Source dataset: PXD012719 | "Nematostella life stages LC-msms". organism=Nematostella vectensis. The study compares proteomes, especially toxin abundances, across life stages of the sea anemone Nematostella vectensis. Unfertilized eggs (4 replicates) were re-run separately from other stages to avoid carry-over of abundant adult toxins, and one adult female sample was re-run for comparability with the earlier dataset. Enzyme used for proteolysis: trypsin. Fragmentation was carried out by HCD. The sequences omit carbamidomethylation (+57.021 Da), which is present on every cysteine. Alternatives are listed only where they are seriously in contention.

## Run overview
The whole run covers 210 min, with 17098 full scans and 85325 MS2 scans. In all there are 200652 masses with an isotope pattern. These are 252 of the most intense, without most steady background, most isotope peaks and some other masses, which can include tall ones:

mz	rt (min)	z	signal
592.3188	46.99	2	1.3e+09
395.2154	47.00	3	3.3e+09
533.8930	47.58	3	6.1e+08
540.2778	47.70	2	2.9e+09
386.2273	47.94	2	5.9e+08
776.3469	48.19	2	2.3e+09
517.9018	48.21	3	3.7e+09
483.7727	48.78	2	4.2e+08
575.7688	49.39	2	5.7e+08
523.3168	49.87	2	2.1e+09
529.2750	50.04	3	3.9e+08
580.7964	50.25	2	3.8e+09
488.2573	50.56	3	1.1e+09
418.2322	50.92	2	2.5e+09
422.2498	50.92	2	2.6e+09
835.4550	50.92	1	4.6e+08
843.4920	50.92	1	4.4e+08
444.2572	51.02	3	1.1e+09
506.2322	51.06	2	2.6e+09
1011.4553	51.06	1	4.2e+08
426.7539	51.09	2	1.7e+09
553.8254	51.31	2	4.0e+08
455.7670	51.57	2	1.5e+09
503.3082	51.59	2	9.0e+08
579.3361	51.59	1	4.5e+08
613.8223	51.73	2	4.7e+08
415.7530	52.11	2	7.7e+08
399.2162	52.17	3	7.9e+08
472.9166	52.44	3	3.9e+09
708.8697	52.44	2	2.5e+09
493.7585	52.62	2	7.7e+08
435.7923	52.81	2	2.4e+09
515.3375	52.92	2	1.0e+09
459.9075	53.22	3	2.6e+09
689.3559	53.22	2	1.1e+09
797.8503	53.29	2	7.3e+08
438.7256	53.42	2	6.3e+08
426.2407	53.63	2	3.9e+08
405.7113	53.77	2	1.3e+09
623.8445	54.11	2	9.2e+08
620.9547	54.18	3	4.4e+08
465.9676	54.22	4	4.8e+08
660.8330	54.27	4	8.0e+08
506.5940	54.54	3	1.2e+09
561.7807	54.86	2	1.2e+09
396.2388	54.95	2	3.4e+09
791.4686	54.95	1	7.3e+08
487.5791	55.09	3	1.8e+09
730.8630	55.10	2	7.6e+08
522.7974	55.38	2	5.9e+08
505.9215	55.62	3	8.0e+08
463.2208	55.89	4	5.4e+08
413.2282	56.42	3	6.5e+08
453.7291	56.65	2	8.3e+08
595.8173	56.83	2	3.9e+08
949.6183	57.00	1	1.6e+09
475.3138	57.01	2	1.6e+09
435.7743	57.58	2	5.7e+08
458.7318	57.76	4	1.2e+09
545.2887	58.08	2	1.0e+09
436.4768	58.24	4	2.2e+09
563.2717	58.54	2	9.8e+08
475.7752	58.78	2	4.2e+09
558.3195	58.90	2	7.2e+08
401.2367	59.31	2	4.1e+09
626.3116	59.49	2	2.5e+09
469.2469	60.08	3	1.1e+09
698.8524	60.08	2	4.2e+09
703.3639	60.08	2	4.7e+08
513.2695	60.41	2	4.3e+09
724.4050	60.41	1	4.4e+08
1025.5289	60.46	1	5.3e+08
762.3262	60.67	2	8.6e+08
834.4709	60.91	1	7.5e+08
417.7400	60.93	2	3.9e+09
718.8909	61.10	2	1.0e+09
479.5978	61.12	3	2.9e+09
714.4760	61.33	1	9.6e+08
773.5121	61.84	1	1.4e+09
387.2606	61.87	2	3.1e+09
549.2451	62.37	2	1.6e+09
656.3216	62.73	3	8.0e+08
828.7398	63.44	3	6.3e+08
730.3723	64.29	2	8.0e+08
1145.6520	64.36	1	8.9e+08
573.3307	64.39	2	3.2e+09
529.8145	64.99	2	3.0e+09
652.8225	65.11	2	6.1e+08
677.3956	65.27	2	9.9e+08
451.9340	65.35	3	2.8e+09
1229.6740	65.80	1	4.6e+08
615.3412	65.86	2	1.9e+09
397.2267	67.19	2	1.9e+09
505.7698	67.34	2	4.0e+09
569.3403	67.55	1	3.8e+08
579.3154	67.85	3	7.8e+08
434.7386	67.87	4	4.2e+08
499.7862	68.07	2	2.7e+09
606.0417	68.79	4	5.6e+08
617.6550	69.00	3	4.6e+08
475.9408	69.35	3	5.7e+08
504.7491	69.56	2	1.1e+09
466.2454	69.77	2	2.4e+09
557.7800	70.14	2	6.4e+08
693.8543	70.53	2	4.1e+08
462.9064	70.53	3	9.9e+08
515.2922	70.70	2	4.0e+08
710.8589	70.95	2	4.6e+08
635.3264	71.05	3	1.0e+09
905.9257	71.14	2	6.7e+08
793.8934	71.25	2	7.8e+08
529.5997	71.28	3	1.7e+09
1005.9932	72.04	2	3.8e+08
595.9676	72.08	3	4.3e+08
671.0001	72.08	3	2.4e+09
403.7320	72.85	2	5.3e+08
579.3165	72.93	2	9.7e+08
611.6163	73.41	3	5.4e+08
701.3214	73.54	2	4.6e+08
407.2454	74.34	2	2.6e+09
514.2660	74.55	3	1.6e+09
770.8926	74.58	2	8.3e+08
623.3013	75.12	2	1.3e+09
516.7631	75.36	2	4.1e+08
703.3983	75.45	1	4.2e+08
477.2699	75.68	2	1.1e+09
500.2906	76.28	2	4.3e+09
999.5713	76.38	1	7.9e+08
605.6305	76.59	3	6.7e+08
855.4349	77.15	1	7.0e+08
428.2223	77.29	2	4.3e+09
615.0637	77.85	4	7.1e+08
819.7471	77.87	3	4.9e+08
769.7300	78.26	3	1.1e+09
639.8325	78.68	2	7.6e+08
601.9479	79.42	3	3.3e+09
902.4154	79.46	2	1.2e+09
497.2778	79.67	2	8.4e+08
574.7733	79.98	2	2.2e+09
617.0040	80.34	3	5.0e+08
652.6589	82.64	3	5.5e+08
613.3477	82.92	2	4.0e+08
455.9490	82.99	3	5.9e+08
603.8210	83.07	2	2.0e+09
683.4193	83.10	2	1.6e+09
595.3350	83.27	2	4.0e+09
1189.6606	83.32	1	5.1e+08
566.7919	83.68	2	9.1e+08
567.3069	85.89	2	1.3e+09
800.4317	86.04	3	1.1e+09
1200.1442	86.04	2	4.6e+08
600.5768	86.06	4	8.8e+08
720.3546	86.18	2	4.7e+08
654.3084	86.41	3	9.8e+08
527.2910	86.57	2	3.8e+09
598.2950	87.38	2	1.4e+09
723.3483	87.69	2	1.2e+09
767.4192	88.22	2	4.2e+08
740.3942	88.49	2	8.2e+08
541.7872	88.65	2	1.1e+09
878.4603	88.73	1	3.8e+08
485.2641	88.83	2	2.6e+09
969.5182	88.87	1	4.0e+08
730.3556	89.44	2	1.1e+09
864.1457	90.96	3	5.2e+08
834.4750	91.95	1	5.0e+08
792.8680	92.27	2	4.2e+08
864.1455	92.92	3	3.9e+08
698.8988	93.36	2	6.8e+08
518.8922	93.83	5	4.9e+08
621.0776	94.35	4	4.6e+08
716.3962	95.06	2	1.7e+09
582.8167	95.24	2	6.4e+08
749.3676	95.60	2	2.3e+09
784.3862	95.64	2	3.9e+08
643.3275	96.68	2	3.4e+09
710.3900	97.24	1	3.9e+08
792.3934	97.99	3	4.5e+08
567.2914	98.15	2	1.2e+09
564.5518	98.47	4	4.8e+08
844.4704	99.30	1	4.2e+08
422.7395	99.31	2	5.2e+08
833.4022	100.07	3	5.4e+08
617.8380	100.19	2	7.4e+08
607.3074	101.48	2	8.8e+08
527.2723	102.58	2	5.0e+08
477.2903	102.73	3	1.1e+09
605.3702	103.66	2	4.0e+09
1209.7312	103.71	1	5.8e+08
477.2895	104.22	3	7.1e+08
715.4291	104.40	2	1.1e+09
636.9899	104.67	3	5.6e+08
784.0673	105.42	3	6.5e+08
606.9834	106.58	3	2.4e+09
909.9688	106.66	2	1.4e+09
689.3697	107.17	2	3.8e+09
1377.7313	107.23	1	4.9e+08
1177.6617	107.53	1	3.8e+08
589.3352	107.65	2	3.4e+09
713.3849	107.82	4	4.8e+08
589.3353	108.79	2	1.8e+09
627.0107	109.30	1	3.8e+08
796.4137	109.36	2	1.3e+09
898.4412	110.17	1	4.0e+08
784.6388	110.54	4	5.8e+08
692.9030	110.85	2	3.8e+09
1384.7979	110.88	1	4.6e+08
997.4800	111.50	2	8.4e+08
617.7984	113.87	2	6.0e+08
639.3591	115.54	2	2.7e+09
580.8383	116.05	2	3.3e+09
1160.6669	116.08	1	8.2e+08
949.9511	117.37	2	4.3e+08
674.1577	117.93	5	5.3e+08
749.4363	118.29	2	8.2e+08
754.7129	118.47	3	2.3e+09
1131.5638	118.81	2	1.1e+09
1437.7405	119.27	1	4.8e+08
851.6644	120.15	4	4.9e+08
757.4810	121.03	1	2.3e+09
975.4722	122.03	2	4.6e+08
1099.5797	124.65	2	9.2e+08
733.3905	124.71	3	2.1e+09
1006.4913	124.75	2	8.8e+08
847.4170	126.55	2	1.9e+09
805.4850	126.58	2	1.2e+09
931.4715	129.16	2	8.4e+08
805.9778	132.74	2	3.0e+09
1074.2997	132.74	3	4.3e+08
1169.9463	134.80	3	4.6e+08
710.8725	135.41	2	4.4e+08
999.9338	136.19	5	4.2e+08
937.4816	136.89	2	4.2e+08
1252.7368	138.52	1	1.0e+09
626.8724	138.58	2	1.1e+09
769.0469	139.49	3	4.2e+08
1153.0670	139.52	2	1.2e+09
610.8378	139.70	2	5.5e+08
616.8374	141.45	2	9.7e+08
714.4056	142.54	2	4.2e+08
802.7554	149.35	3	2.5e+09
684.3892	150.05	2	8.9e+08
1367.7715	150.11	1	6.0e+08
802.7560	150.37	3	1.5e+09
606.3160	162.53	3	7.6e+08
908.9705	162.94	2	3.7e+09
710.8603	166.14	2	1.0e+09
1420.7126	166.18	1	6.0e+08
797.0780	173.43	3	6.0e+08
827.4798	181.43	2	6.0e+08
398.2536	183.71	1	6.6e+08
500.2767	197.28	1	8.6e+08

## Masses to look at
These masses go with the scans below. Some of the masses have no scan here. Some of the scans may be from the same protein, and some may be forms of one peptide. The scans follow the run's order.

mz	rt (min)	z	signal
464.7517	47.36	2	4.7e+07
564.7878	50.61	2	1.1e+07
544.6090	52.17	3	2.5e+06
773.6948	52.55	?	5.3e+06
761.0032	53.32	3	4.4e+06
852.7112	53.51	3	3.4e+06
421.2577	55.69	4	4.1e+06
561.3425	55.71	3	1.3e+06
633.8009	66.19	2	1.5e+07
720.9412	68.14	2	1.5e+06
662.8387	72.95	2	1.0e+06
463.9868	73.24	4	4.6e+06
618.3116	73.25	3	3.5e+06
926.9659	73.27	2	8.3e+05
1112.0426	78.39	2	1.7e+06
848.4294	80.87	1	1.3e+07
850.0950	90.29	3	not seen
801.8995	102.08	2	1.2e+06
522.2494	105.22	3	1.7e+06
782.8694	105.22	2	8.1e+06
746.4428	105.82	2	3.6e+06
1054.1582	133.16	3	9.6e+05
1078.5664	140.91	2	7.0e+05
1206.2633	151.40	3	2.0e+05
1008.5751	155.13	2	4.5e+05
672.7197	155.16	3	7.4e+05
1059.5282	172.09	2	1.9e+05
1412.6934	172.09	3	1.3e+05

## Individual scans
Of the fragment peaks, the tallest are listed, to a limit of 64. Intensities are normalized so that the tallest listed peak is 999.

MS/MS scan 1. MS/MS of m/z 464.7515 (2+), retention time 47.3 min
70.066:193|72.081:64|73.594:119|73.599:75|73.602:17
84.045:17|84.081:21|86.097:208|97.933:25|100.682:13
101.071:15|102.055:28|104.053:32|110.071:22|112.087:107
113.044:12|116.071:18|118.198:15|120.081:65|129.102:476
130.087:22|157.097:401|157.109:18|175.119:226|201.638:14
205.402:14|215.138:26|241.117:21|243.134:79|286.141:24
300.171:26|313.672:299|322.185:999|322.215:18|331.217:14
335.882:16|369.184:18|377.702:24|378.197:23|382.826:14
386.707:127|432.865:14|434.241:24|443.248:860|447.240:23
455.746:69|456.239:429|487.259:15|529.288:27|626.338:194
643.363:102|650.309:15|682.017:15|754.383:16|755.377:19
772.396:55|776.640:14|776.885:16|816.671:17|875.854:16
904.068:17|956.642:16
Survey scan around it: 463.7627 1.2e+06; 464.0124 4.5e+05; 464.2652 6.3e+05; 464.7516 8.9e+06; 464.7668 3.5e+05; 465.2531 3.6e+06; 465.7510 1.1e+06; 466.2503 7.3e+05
Explained peaks:
* 175.119 = y1+
* 322.185 = y2+
* 643.363 = y5+
* 772.396 = y6+
* 386.707 = y6++
* 157.097 = b2+
* 286.141 = b3+
* 754.383 = b7+
* 377.702 = b7++
* 157.109 = y1-H2O+
* 626.338 = y5-NH3+
* 313.672 = y5-NH3++
* 755.377 = y6-NH3+
* 378.197 = y6-NH3++
* 129.102 = a2+
* 455.746 = precursor-H2O++
* 456.239 = precursor-NH3++
* 72.081 = imm V
* 84.045 = imm E-H2O
* 86.097 = imm L/I
* 102.055 = imm E
* 110.071 = imm H
* 112.087 = imm R-NH3
* 120.081 = imm F
Proposed sequence: GVEAHLFR - moderate

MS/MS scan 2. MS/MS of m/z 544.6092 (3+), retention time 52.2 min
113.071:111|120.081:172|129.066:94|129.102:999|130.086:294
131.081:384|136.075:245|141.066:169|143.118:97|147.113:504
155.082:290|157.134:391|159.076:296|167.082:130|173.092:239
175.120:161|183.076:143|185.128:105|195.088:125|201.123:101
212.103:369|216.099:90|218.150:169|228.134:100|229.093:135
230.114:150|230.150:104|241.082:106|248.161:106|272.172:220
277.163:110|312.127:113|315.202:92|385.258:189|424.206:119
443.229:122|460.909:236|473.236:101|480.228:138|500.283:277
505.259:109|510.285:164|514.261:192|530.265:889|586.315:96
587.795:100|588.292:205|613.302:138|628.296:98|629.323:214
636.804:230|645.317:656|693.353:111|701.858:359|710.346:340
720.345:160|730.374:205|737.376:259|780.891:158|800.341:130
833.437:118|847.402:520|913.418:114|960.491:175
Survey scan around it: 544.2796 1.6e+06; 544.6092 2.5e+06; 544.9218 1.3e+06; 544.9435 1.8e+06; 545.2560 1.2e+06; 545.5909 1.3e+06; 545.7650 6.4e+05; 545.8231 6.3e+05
Explained peaks:
* 147.113 = y1+
* 248.161 = y2+
* 710.346 = y7+
* 847.402 = y8+
* 424.206 = y8++
* 960.491 = y9+
* 588.292 = y11++
* 645.317 = y12++
* 701.858 = y13++
* 737.376 = y14++
* 780.891 = y15++
* 159.076 = b2+
* 230.114 = b3+
* 129.102 = y1-H2O+
* 130.086 = y1-NH3+
* 230.150 = y2-H2O+
* 636.804 = y12-NH3++
* 141.066 = b2-H2O+
* 212.103 = b3-H2O+
* 131.081 = a2+
* 157.134 = int AI-CO
* 185.128 = int AI
* 195.088 = int HG
* 216.099 = int NT
* 228.134 = int IN
* 229.093 = int NN
* 120.081 = imm F
Proposed sequence: ASAINNTIHGNFSGTK - very strong

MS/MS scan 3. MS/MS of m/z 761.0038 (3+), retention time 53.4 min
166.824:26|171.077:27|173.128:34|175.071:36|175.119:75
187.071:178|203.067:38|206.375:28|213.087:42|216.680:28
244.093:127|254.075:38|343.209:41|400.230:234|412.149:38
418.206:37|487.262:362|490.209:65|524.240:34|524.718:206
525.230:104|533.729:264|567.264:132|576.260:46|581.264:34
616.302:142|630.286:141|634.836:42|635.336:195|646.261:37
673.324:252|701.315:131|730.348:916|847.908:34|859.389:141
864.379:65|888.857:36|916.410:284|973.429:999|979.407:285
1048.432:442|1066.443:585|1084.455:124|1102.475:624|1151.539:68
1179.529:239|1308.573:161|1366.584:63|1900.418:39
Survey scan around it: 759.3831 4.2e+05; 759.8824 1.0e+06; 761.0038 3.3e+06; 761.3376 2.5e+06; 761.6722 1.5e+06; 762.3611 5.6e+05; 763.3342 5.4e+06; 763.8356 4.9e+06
Explained peaks:
* 175.119 = y1+
* 343.209 = y3+
* 400.230 = y4+
* 487.262 = y5+
* 616.302 = y6+
* 673.324 = y7+
* 730.348 = y8+
* 859.389 = y9+
* 916.410 = y10+
* 973.429 = y11+
* 1102.475 = y12+
* 175.071 = b2+
* 418.206 = b4+
* 630.286 = b6+
* 701.315 = b7+
* 864.379 = b8+
* 979.407 = b9+
* 490.209 = b9++
* 1066.443 = b10+
* 533.729 = b10++
* 1179.529 = b11+
* 1308.573 = b12+
* 1084.455 = y12-H2O+
* 244.093 = b3-H2O+
* 1048.432 = b10-H2O+
* 524.718 = b10-H2O++
* 581.264 = b11-H2O++
* 888.857 = b18-H2O++
* 1151.539 = a11+
* 187.071 = int DA
* 203.067 = int DS
* 213.087 = int PD
Proposed sequence: SSSRPDAYDSIEGGEGGESGPAR - very strong

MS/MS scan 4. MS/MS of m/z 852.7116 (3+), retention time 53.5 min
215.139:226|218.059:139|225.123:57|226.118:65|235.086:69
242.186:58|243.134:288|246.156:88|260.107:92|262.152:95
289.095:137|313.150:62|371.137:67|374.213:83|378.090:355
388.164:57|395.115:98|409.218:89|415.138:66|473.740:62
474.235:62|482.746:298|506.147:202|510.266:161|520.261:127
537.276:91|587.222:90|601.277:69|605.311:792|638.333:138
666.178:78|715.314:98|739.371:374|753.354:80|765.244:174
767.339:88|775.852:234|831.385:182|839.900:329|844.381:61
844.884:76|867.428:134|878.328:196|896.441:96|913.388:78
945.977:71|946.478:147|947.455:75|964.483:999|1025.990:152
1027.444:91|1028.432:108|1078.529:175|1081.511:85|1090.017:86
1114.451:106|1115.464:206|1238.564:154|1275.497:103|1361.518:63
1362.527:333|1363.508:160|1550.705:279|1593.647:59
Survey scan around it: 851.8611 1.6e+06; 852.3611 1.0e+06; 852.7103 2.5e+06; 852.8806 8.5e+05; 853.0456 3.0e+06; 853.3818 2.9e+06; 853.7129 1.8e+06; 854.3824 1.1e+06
Explained peaks:
* 262.152 = y2+
* 409.218 = y3+
* 510.266 = y4+
* 638.333 = y5+
* 739.371 = y6+
* 867.428 = y7+
* 964.483 = y8+
* 482.746 = y8++
* 1078.529 = y9+
* 1238.564 = y10+
* 1550.705 = y13+
* 775.852 = y13++
* 839.900 = y14++
* 896.441 = y15++
* 945.977 = y16++
* 1025.990 = y17++
* 1090.017 = y18++
* 218.059 = b2+
* 378.090 = b3+
* 506.147 = b4+
* 666.178 = b5+
* 765.244 = b6+
* 878.328 = b7+
* 946.478 = y8-H2O+
* 947.455 = y8-NH3+
* 473.740 = y8-H2O++
* 474.235 = y8-NH3++
* 767.339 = y13-NH3++
* 831.385 = y14-NH3++
* 1081.511 = y18-NH3++
* 226.118 = int PQ
* 242.186 = int IK
* 260.107 = int CV
* 289.095 = int CQ
* 313.150 = int PSQ
* 388.164 = int QCV
* 587.222 = int PSQCN
Proposed sequence: CGCQCVIKPSQCNPQTQTFSR - very strong

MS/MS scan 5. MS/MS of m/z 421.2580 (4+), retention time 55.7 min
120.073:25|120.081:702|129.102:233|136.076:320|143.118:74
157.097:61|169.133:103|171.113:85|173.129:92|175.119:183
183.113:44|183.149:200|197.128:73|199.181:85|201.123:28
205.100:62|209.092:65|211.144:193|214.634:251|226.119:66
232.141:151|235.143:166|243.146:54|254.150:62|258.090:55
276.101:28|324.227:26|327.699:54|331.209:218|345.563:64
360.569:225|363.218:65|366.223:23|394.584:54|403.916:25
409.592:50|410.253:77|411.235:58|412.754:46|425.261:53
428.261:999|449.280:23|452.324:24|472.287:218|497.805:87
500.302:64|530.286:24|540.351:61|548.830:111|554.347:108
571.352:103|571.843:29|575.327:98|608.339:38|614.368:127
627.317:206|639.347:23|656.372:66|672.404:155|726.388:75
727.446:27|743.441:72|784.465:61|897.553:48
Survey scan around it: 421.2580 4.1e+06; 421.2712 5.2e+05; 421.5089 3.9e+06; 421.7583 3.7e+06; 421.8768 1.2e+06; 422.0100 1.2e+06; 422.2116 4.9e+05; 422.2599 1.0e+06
Explained peaks:
* 175.119 = y1+
* 232.141 = y2+
* 331.209 = y3+
* 575.327 = y5+
* 243.146 = b2+
* 428.261 = b4+
* 214.634 = b4++
* 656.372 = b6+
* 784.465 = b7+
* 497.805 = b9++
* 554.347 = b10++
* 226.119 = b2-NH3+
* 410.253 = b4-H2O+
* 411.235 = b4-NH3+
* 639.347 = b6-NH3+
* 129.102 = int VG-CO
* 157.097 = int VG
* 169.133 = int PV-CO
* 183.149 = int PL-CO
* 197.128 = int PV
* 211.144 = int PL
* 254.150 = int PVG
* 324.227 = int PLI
* 452.324 = int IKPL
* 120.081 = imm F
Proposed sequence: NKKGDIKPLIFPVGR - very strong

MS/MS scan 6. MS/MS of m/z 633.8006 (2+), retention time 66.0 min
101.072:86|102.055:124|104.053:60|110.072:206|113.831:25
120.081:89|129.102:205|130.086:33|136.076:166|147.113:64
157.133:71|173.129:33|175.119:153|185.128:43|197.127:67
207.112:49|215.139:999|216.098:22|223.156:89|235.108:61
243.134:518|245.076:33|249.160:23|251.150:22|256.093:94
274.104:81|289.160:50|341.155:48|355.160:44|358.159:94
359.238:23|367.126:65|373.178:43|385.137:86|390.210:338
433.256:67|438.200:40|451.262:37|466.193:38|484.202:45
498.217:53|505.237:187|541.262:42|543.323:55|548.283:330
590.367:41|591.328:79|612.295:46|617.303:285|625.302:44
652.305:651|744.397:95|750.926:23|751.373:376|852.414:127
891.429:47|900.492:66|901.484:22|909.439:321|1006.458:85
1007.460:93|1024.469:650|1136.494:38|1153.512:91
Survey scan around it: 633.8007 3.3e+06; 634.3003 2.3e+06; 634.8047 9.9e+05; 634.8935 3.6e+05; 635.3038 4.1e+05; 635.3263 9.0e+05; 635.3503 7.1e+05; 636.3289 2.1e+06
Explained peaks:
* 175.119 = y1+
* 289.160 = y2+
* 390.210 = y3+
* 505.237 = y4+
* 652.305 = y5+
* 751.373 = y6+
* 852.414 = y7+
* 909.439 = y8+
* 1024.469 = y9+
* 1153.512 = y10+
* 243.134 = b2+
* 358.159 = b3+
* 891.429 = y8-H2O+
* 1006.458 = y9-H2O+
* 1136.494 = y10-NH3+
* 498.217 = b5-H2O+
* 215.139 = a2+
* 216.098 = int TN
* 245.076 = int ED
* 256.093 = int DGT-H2O
* 274.104 = int DGT
* 102.055 = imm E
* 120.081 = imm F
* 1007.460 = y9-H2O+ isotope
Proposed sequence: LEDGTVFDTNR - very strong

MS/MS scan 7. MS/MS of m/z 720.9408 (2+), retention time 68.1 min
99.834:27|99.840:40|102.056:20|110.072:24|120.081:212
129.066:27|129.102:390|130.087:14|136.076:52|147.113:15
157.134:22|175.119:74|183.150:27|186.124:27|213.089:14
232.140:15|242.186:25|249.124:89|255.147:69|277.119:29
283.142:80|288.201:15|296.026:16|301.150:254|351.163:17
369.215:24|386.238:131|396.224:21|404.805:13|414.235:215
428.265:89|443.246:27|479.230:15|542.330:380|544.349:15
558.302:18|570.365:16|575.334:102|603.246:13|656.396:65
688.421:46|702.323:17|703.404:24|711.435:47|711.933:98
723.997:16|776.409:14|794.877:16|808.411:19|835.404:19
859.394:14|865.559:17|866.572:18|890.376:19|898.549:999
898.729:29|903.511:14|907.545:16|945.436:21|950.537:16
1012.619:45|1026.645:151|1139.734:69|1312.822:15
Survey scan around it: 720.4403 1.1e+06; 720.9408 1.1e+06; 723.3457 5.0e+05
Explained peaks:
* 175.119 = y1+
* 232.140 = y2+
* 428.265 = y4+
* 575.334 = y5+
* 688.421 = y6+
* 898.549 = y8+
* 1026.645 = y9+
* 1139.734 = y10+
* 570.365 = y10++
* 656.396 = y12++
* 186.124 = b2+
* 301.150 = b3+
* 414.235 = b4+
* 542.330 = b5+
* 865.559 = b8+
* 1012.619 = b9+
* 558.302 = y5-NH3+
* 283.142 = b3-H2O+
* 396.224 = b4-H2O+
* 386.238 = a4+
* 711.435 = precursor-H2O++
* 711.933 = precursor-NH3++
* 242.186 = int IK
* 120.081 = imm F
Proposed sequence: KGDIKPLIFPVGR with an M+1 precursor - very strong

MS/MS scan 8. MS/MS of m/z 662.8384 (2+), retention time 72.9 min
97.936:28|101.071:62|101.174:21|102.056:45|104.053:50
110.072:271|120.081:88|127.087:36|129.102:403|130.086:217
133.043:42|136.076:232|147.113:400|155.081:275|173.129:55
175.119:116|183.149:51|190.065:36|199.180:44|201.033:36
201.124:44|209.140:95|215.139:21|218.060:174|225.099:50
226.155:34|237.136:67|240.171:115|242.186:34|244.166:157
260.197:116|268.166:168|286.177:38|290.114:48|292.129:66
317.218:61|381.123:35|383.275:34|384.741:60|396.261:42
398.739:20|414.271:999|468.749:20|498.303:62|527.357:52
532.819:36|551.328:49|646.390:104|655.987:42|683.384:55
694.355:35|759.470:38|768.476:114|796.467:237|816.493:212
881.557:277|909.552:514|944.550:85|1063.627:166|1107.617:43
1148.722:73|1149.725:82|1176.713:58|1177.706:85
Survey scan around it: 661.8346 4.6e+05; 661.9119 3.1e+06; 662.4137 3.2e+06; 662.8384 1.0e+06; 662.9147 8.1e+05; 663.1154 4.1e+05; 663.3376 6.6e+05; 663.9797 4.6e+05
Explained peaks:
* 175.119 = y1+
* 646.390 = y6+
* 759.470 = y7+
* 816.493 = y8+
* 944.550 = y9+
* 1107.617 = y10+
* 218.060 = b2+
* 381.123 = b3+
* 190.065 = a2+
* 101.071 = imm Q
* 133.043 = imm C(cam)
* 136.076 = imm Y
Proposed sequence: GCYQGLSATLVR - strong

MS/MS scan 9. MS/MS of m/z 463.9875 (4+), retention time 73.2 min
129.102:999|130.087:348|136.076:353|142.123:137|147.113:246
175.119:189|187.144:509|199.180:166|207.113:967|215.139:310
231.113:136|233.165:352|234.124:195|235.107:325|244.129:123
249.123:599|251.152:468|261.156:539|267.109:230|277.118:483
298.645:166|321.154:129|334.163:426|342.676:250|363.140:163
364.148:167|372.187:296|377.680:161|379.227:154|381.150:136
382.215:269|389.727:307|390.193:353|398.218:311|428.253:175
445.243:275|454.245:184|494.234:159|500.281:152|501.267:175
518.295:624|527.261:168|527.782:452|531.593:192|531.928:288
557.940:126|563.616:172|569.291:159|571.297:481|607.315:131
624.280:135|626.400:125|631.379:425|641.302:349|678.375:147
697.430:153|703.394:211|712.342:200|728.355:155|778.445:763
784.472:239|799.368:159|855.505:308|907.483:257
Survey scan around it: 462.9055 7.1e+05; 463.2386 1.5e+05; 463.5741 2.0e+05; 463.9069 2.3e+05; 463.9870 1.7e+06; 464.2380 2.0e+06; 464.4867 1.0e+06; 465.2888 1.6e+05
Explained peaks:
* 147.113 = y1+
* 390.193 = y3+
* 518.295 = y4+
* 631.379 = y5+
* 778.445 = y6+
* 389.727 = y6++
* 907.483 = y7+
* 454.245 = y7++
* 527.782 = y8++
* 571.297 = y9++
* 728.355 = y12++
* 569.291 = y14+++
* 261.156 = b2+
* 398.218 = b3+
* 527.261 = b4+
* 641.302 = b5+
* 321.154 = b5++
* 712.342 = b6+
* 799.368 = b7+
* 531.593 = b13+++
* 129.102 = y1-H2O+
* 130.087 = y1-NH3+
* 244.129 = y2-NH3+
* 372.187 = y3-H2O+
* 500.281 = y4-H2O+
* 501.267 = y4-NH3+
* 445.243 = y7-H2O++
* 624.280 = b5-NH3+
* 233.165 = a2+
* 207.113 = int SF-CO
* 235.107 = int SF
* 249.123 = int FE-CO
* 251.152 = int LH
* 267.109 = int HE
* 277.118 = int FE
* 363.140 = int HEN-H2O
* 364.148 = int SFE
* 381.150 = int HEN
* 494.234 = int LHEN
* 531.928 = b13+++ isotope
Proposed sequence: FLHENASFEFLKENK - very strong

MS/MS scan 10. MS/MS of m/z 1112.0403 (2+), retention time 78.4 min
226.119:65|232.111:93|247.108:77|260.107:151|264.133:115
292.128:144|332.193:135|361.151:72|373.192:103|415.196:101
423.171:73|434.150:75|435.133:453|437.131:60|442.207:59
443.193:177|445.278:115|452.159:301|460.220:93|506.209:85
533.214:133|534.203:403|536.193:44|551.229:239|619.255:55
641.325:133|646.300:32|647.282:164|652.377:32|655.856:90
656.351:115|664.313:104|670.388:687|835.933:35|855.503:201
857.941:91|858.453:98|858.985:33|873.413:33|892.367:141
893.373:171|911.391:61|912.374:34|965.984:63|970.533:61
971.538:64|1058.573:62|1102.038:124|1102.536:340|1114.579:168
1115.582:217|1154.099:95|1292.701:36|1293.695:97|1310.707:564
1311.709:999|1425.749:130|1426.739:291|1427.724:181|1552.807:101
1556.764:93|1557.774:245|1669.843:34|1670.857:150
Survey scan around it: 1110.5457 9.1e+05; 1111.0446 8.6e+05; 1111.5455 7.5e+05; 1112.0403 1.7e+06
Explained peaks: none
Proposed sequence: unidentified

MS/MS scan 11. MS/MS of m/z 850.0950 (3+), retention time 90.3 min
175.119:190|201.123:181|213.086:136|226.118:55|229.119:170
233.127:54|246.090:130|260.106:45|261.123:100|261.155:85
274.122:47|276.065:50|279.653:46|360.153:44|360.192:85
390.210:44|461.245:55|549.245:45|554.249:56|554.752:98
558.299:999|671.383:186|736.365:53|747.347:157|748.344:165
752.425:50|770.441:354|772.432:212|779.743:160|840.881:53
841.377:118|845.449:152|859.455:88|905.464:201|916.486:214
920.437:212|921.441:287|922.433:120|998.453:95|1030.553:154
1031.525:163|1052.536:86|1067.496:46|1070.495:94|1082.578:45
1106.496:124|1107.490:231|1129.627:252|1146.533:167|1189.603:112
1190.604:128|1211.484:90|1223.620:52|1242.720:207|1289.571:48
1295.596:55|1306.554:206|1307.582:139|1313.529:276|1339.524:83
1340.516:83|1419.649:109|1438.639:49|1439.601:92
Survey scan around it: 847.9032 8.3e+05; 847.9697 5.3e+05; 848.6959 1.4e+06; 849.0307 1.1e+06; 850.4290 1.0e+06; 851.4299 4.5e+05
Explained peaks:
* 175.119 = y1+
* 390.210 = y3+
* 1030.553 = y9+
* 1129.627 = y10+
* 261.123 = b2+
* 461.245 = b4+
* 1419.649 = b13+
* 233.127 = a2+
Proposed sequence: M[+15.9949]LLSQASVDASWNVIAQSLQTNR - weak

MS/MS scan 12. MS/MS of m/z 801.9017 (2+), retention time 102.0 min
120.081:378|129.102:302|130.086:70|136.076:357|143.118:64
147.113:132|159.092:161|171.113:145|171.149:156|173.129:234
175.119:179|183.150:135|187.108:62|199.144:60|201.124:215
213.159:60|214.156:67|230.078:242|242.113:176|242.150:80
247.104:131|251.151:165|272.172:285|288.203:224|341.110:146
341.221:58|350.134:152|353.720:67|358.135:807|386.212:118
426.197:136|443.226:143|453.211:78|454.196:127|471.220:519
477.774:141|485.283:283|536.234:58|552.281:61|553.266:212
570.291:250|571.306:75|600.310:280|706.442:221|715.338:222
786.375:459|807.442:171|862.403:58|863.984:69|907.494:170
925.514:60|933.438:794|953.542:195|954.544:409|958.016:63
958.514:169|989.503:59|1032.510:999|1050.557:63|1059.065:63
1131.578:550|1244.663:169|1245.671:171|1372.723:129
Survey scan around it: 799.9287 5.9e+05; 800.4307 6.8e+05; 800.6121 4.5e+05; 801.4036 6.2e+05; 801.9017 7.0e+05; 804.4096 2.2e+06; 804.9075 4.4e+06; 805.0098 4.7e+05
Explained peaks:
* 175.119 = y1+
* 272.172 = y2+
* 386.212 = y3+
* 485.283 = y4+
* 600.310 = y5+
* 715.338 = y6+
* 786.375 = y7+
* 933.438 = y8+
* 1032.510 = y9+
* 1131.578 = y10+
* 1244.663 = y11+
* 1372.723 = y12+
* 230.078 = b2+
* 358.135 = b3+
* 471.220 = b4+
* 570.291 = b5+
* 341.110 = b3-NH3+
* 453.211 = b4-H2O+
* 454.196 = b4-NH3+
* 552.281 = b5-H2O+
* 553.266 = b5-NH3+
* 443.226 = a4+
* 171.149 = int VV-CO
* 199.144 = int VV
* 213.159 = int LV
* 214.156 = int QL-CO
* 242.150 = int QL
* 341.221 = int QLV
* 426.197 = int DVNP
* 120.081 = imm F
* 1245.671 = y11+ isotope
Proposed sequence: DNQLVVFADDVNPR with an M+1 precursor - very strong

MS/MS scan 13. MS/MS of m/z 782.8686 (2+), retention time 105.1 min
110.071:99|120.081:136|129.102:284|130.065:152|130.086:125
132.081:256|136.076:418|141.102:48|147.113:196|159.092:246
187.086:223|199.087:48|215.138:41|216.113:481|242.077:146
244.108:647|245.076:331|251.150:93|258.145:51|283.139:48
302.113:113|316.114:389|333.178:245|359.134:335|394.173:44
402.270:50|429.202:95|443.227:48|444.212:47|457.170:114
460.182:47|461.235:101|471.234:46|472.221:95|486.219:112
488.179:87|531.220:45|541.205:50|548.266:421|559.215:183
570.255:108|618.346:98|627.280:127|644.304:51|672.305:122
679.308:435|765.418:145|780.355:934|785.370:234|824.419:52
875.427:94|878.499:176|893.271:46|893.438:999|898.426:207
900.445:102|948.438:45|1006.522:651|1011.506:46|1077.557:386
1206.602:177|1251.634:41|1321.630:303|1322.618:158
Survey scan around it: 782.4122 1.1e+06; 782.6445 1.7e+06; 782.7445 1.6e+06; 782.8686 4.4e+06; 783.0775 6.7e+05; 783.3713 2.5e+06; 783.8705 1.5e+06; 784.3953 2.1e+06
Explained peaks:
* 147.113 = y1+
* 333.178 = y3+
* 461.235 = y4+
* 548.266 = y5+
* 679.308 = y6+
* 780.355 = y7+
* 893.438 = y8+
* 1006.522 = y9+
* 1077.557 = y10+
* 1206.602 = y11+
* 1321.630 = y12+
* 244.108 = b2+
* 359.134 = b3+
* 488.179 = b4+
* 559.215 = b5+
* 672.305 = b6+
* 129.102 = y1-H2O+
* 130.086 = y1-NH3+
* 258.145 = y2-H2O+
* 443.227 = y4-H2O+
* 444.212 = y4-NH3+
* 875.427 = y8-H2O+
* 541.205 = b5-H2O+
* 216.113 = a2+
* 460.182 = a4+
* 531.220 = a5+
* 644.304 = a6+
* 215.138 = int LT
* 245.076 = int DE
* 302.113 = int WD
* 316.114 = int DEA
* 159.092 = imm W
Proposed sequence: GWDEALLTMSQGEK - very strong
Looks chimeric with: IHGYPCGIIANNGVLFSEAALK, 3+, precursor 782.08. Ions: b2+ 251.150, y4+ 402.270, b4+ 471.234, y6+ 618.346, y7+ 765.418, y8+ 878.499, b8+ 898.426, b9+ 1011.506

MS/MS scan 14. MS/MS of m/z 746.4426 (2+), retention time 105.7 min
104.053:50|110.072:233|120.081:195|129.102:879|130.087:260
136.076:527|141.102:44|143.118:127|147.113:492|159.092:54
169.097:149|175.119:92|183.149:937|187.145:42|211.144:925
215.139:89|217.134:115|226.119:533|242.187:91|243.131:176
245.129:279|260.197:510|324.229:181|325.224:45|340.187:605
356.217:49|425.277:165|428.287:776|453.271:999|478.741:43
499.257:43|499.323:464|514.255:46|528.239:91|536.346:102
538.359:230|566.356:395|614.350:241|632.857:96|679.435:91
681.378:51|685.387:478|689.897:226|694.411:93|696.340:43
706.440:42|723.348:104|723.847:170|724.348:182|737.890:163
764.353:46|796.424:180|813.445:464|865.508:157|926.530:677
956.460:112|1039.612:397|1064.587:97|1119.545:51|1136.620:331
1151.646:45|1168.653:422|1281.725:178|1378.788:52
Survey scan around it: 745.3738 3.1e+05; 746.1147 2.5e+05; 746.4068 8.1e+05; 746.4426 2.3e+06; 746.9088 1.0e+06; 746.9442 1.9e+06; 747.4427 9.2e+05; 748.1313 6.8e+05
Explained peaks:
* 147.113 = y1+
* 260.197 = y2+
* 428.287 = y4+
* 499.323 = y5+
* 614.350 = y6+
* 685.387 = y7+
* 813.445 = y8+
* 926.530 = y9+
* 1039.612 = y10+
* 1168.653 = y11+
* 1378.788 = y13+
* 689.897 = y13++
* 211.144 = b2+
* 324.229 = b3+
* 453.271 = b4+
* 566.356 = b5+
* 679.435 = b6+
* 1064.587 = b10+
* 129.102 = y1-H2O+
* 130.087 = y1-NH3+
* 242.187 = y2-H2O+
* 796.424 = y8-NH3+
* 632.857 = y12-NH3++
* 183.149 = a2+
* 425.277 = a4+
* 538.359 = a5+
* 141.102 = int AP-CO
* 169.097 = int AP
* 340.187 = int PIE
* 356.217 = int IEI
* 694.411 = int PIEILQ
Proposed sequence: LPIEILQADAPAIK - very strong

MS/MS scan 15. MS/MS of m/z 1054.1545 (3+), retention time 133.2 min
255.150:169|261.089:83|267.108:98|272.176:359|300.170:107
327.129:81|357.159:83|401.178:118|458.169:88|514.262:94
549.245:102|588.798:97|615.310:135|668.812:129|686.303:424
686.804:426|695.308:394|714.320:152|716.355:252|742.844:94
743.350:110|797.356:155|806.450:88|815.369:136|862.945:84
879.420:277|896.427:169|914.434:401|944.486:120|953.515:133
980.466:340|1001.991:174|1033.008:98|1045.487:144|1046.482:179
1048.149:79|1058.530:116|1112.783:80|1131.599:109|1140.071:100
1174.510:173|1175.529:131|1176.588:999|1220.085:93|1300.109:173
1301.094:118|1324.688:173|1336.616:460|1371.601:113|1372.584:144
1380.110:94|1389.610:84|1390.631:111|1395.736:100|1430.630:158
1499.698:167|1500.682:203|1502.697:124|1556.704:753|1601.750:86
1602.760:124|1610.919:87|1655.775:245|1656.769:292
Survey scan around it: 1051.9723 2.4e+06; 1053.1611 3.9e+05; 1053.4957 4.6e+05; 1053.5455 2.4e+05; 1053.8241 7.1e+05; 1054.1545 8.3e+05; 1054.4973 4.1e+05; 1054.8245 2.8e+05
Explained peaks:
* 806.450 = y7+
* 953.515 = y8+
* 1324.688 = y12+
* 1395.736 = y13+
* 862.945 = y16++
* 944.486 = y17++
* 1001.991 = y18++
* 1058.530 = y19++
* 1140.071 = y20++
* 1220.085 = y21++
* 1300.109 = y22++
* 1380.110 = y23++
* 1430.630 = y24++
* 300.170 = b2+
* 1371.601 = y23-NH3++
* 272.176 = a2+
* 1048.149 = precursor-NH3+++
Proposed sequence: WLTCCCYLDYDTLAGADKFGNIFTVR with an M+1 precursor - very strong

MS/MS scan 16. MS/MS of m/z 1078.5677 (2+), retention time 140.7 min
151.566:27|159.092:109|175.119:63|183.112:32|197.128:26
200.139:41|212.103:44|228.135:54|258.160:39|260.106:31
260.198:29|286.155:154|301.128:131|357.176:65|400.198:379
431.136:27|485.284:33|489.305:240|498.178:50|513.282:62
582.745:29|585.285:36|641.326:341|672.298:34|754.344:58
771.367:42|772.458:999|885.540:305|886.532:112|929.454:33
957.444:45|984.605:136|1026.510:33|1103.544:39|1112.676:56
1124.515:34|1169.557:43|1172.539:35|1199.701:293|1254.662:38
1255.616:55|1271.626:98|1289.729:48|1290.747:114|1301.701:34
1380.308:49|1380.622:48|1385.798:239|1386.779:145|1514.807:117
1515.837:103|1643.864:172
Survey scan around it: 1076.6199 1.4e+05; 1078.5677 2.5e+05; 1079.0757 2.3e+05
Explained peaks:
* 260.198 = y2+
* 489.305 = y5+
* 772.458 = y8+
* 885.540 = y9+
* 984.605 = y10+
* 1112.676 = y11+
* 1199.701 = y12+
* 1385.798 = y13+
* 1514.807 = y14+
* 1643.864 = y15+
* 286.155 = b2+
* 400.198 = b3+
* 513.282 = b4+
* 771.367 = b6+
* 957.444 = b7+
* 1172.539 = b9+
* 754.344 = b6-NH3+
* 258.160 = a2+
* 485.284 = a4+
* 929.454 = a7+
* 200.139 = int NI-CO
* 228.135 = int NI
* 301.128 = int WN
* 357.176 = int NIE
* 159.092 = imm W
Proposed sequence: VWNIEEWSQVLPSVGATLK - strong

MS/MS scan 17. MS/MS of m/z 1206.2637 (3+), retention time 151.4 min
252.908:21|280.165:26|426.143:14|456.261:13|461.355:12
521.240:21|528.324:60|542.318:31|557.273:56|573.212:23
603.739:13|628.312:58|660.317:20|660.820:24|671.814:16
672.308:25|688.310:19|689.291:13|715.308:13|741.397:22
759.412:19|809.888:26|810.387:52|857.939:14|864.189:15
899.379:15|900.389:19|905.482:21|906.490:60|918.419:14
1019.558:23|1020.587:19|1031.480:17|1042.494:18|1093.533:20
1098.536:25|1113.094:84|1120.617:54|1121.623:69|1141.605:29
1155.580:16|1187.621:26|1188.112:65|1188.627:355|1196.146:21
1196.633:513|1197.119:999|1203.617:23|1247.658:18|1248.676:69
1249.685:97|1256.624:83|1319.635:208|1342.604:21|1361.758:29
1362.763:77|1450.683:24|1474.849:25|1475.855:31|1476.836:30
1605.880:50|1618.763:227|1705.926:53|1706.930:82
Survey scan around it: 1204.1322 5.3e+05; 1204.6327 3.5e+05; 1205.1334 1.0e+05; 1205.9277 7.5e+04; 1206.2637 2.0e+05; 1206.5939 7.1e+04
Explained peaks:
* 521.240 = y5+
* 1093.533 = y10+
* 1319.635 = y12+
* 660.317 = y12++
* 1450.683 = y13+
* 1618.763 = y15+
* 809.888 = y15++
* 1031.480 = y19++
* 542.318 = b5+
* 1042.494 = b9+
* 1155.580 = b10+
* 1256.624 = b11+
* 660.820 = y12++ isotope
* 810.387 = y15++ isotope
Proposed sequence: IISLDPQDCLTPLSMQALPAMPESLCIVEMGGK with an M+2 precursor - strong

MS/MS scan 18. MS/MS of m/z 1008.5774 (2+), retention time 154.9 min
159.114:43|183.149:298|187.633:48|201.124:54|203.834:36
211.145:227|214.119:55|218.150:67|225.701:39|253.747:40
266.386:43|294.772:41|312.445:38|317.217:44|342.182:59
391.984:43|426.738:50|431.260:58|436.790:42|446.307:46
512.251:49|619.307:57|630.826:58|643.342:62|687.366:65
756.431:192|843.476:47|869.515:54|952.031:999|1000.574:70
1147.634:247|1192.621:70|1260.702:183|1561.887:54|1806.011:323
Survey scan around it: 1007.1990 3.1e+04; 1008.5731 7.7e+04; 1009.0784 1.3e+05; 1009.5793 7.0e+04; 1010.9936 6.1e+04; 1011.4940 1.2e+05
Explained peaks:
* 218.150 = y2+
* 317.217 = y3+
* 431.260 = y4+
* 1000.574 = y9+
* 1147.634 = y10+
* 1260.702 = y11+
* 1561.887 = y14+
* 1806.011 = y16+
* 952.031 = y17++
* 211.145 = b2+
* 643.342 = b6+
* 756.431 = b7+
* 869.515 = b8+
* 201.124 = y2-NH3+
* 183.149 = a2+
* 214.119 = int VN
* 342.182 = int PPF
Proposed sequence: IPPFSTLIFEVELVNVAK - very strong

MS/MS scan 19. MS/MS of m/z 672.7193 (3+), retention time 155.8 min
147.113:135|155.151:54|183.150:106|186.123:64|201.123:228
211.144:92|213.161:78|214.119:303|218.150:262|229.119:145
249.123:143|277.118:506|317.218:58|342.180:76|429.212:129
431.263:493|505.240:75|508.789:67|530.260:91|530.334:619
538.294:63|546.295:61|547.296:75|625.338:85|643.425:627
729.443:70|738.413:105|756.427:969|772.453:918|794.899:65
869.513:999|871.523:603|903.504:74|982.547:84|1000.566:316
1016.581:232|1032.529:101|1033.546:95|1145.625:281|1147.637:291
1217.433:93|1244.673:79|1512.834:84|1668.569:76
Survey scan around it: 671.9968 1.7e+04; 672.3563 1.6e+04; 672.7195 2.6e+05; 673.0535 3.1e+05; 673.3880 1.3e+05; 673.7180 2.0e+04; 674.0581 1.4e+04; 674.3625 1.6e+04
Same neutral mass as scan 18, in a different charge state. Recurring here: that scan's b2+, b7+, b8+, y2+, y3+, y4+, y9+ and y10+.
Explained peaks:
* 147.113 = y1+
* 218.150 = y2+
* 317.218 = y3+
* 431.263 = y4+
* 530.334 = y5+
* 772.453 = y7+
* 871.523 = y8+
* 1000.566 = y9+
* 1147.637 = y10+
* 903.504 = y16++
* 211.144 = b2+
* 756.427 = b7+
* 869.513 = b8+
* 1016.581 = b9+
* 1145.625 = b10+
* 201.123 = y2-NH3+
* 982.547 = y9-H2O+
* 625.338 = b6-H2O+
* 738.413 = b7-H2O+
* 183.150 = a2+
* 186.123 = int VN-CO
* 213.161 = int LV
* 214.119 = int VN
* 229.119 = int EV
* 249.123 = int FE-CO
* 277.118 = int FE
* 342.180 = int PPF
* 429.212 = int PPFS
* 530.260 = int PPFST
* 546.295 = int PFSTL
Proposed sequence: IPPFSTLIFEVELVNVAK - very strong

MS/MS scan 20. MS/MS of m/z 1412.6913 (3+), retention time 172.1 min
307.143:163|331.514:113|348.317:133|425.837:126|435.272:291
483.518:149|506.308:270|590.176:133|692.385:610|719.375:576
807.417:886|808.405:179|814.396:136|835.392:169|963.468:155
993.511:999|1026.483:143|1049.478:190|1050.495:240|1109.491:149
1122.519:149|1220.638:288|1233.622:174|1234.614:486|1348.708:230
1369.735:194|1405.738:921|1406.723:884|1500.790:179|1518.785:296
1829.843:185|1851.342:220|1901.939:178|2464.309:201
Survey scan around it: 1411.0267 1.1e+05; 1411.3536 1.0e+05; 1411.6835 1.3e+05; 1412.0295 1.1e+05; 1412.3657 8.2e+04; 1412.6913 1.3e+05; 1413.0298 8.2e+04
Explained peaks:
* 435.272 = y3+
* 506.308 = y4+
* 692.385 = y5+
* 807.417 = y6+
* 993.511 = y8+
* 1220.638 = y10+
* 1348.708 = y11+
* 1405.738 = y12+
* 1518.785 = y13+
* 1026.483 = b9+
* 1500.790 = y13-H2O+
Proposed sequence: GYALVEYETFKEAQSALEALN[+0.9840]GAEMLGQNISVDWAFIR with an M+1 precursor - moderate / GYALVEYETFKEAQ[+0.9840]SALEALNGAEMLGQNISVDWAFIR with an M+1 precursor - very weak

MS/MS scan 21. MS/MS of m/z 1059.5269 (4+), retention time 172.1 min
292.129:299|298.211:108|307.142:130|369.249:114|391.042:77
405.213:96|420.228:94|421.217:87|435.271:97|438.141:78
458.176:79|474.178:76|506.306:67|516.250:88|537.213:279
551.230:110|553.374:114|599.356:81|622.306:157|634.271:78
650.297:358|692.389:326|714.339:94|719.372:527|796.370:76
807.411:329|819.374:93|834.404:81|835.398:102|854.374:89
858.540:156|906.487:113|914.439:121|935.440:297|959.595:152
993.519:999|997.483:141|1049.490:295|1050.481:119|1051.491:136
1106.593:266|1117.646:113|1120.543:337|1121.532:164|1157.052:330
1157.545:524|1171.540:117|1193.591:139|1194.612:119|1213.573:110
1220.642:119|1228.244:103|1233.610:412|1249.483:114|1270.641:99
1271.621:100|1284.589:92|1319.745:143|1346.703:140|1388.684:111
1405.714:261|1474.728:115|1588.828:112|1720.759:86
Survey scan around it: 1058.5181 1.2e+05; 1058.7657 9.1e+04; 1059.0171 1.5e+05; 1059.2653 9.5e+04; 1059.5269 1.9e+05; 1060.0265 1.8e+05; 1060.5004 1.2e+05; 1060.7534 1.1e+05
Explained peaks:
* 435.271 = y3+
* 506.306 = y4+
* 692.389 = y5+
* 807.411 = y6+
* 906.487 = y7+
* 993.519 = y8+
* 1106.593 = y9+
* 1220.642 = y10+
* 1405.714 = y12+
* 292.129 = b3+
* 405.213 = b4+
* 1388.684 = y12-NH3+
* 1284.589 = b24-NH3++
Proposed sequence: GYALVEYETFKEAQSALEALNGAEMLGQNISVDWAFIR with an M+1 precursor - moderate / GYALVEYETFKEAQSALEALN[+0.9840]GAEMLGQNISVDWAFIR - very weak / GYALVEYETFKEAQ[+0.9840]SALEALNGAEMLGQNISVDWAFIR - very weak

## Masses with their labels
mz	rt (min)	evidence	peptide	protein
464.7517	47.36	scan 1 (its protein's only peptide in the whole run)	GVEAHLFR (uncertain)	PH domain-containing protein (A7TAE6), if the peptide is right (rests on one peptide)
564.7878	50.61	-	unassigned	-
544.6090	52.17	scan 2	ASAINNTIHGNFSGTK	Splicing factor 3B subunit 3 (A7RHF3)
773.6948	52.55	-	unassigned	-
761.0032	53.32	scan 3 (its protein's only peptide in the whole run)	SSSRPDAYDSIEGGEGGESGPAR	RNA-binding protein 8A (A7RS89) (rests on one peptide)
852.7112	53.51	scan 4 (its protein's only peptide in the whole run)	CGCQCVIKPSQCNPQTQTFSR	Platelet-derived growth factor (PDGF) family profile domain-containing protein (A7RN76) (rests on one peptide)
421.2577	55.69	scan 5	NKKGDIKPLIFPVGR	peptidylprolyl isomerase (A7SRS8)
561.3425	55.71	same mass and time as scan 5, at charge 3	NKKGDIKPLIFPVGR	peptidylprolyl isomerase (A7SRS8)
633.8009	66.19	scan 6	LEDGTVFDTNR	peptidylprolyl isomerase (A7SRS8)
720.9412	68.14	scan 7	KGDIKPLIFPVGR with an M+1 precursor	peptidylprolyl isomerase (A7SRS8)
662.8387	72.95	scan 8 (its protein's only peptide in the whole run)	GCYQGLSATLVR	Mitochondrial carrier protein (A7SDS4) (rests on one peptide)
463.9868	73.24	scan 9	FLHENASFEFLKENK	peptidylprolyl isomerase (A7SRS8)
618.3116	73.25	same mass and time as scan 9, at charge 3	FLHENASFEFLKENK	peptidylprolyl isomerase (A7SRS8)
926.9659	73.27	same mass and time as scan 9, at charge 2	FLHENASFEFLKENK	peptidylprolyl isomerase (A7SRS8)
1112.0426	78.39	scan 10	unassigned	-
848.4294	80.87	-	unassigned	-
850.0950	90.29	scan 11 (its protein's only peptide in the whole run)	M[+15.9949]LLSQASVDASWNVIAQSLQTNR (only a guess)	Uncharacterized protein (A7S5L7), if the peptide is right (rests on one peptide)
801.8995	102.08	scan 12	DNQLVVFADDVNPR with an M+1 precursor	Splicing factor 3B subunit 3 (A7RHF3)
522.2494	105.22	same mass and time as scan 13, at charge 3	GWDEALLTMSQGEK	peptidylprolyl isomerase (A7SRS8)
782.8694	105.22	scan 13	GWDEALLTMSQGEK	peptidylprolyl isomerase (A7SRS8)
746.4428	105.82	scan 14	LPIEILQADAPAIK	ubiquitinyl hydrolase 1 (A7RRA0)
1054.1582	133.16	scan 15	WLTCCCYLDYDTLAGADKFGNIFTVR with an M+1 precursor	Splicing factor 3B subunit 3 (A7RHF3)
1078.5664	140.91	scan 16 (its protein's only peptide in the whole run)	VWNIEEWSQVLPSVGATLK	COMM domain-containing protein (A7RVQ2) (rests on one peptide)
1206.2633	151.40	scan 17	IISLDPQDCLTPLSMQALPAMPESLCIVEMGGK with an M+2 precursor	Splicing factor 3B subunit 3 (A7RHF3)
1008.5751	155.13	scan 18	IPPFSTLIFEVELVNVAK	peptidylprolyl isomerase (A7SRS8)
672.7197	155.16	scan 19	IPPFSTLIFEVELVNVAK	peptidylprolyl isomerase (A7SRS8)
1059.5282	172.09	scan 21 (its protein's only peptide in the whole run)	GYALVEYETFKEAQSALEALNGAEMLGQNISVDWAFIR with an M+1 precursor (uncertain)	RNA-binding protein 8A (A7RS89) (rests on one peptide)
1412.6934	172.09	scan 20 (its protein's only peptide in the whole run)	GYALVEYETFKEAQSALEALN[+0.9840]GAEMLGQNISVDWAFIR with an M+1 precursor (uncertain)	RNA-binding protein 8A (A7RS89) (rests on one peptide)

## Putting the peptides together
- Scans 2, 12, 15 and 17: 4 peptides of Splicing factor 3B subunit 3 (NEMVEDRAFT_v1g238290, A7RHF3). These scans cover residues 11-26, 616-648 and 988-1027 of its 1171 residues.
- Scans 3, 20 and 21: 2 peptides of RNA-binding protein 8A (NEMVEDRAFT_v1g91495, A7RS89). These scans cover residues 11-33 and 80-117 of its 124 residues.
- Scans 5, 6, 7, 9, 13, 18 and 19: 6 peptides of peptidylprolyl isomerase (NEMVEDRAFT_v1g129106, A7SRS8). These scans cover residues 27-41, 138-148, 155-169, 175-188 and 209-226 of its 226 residues.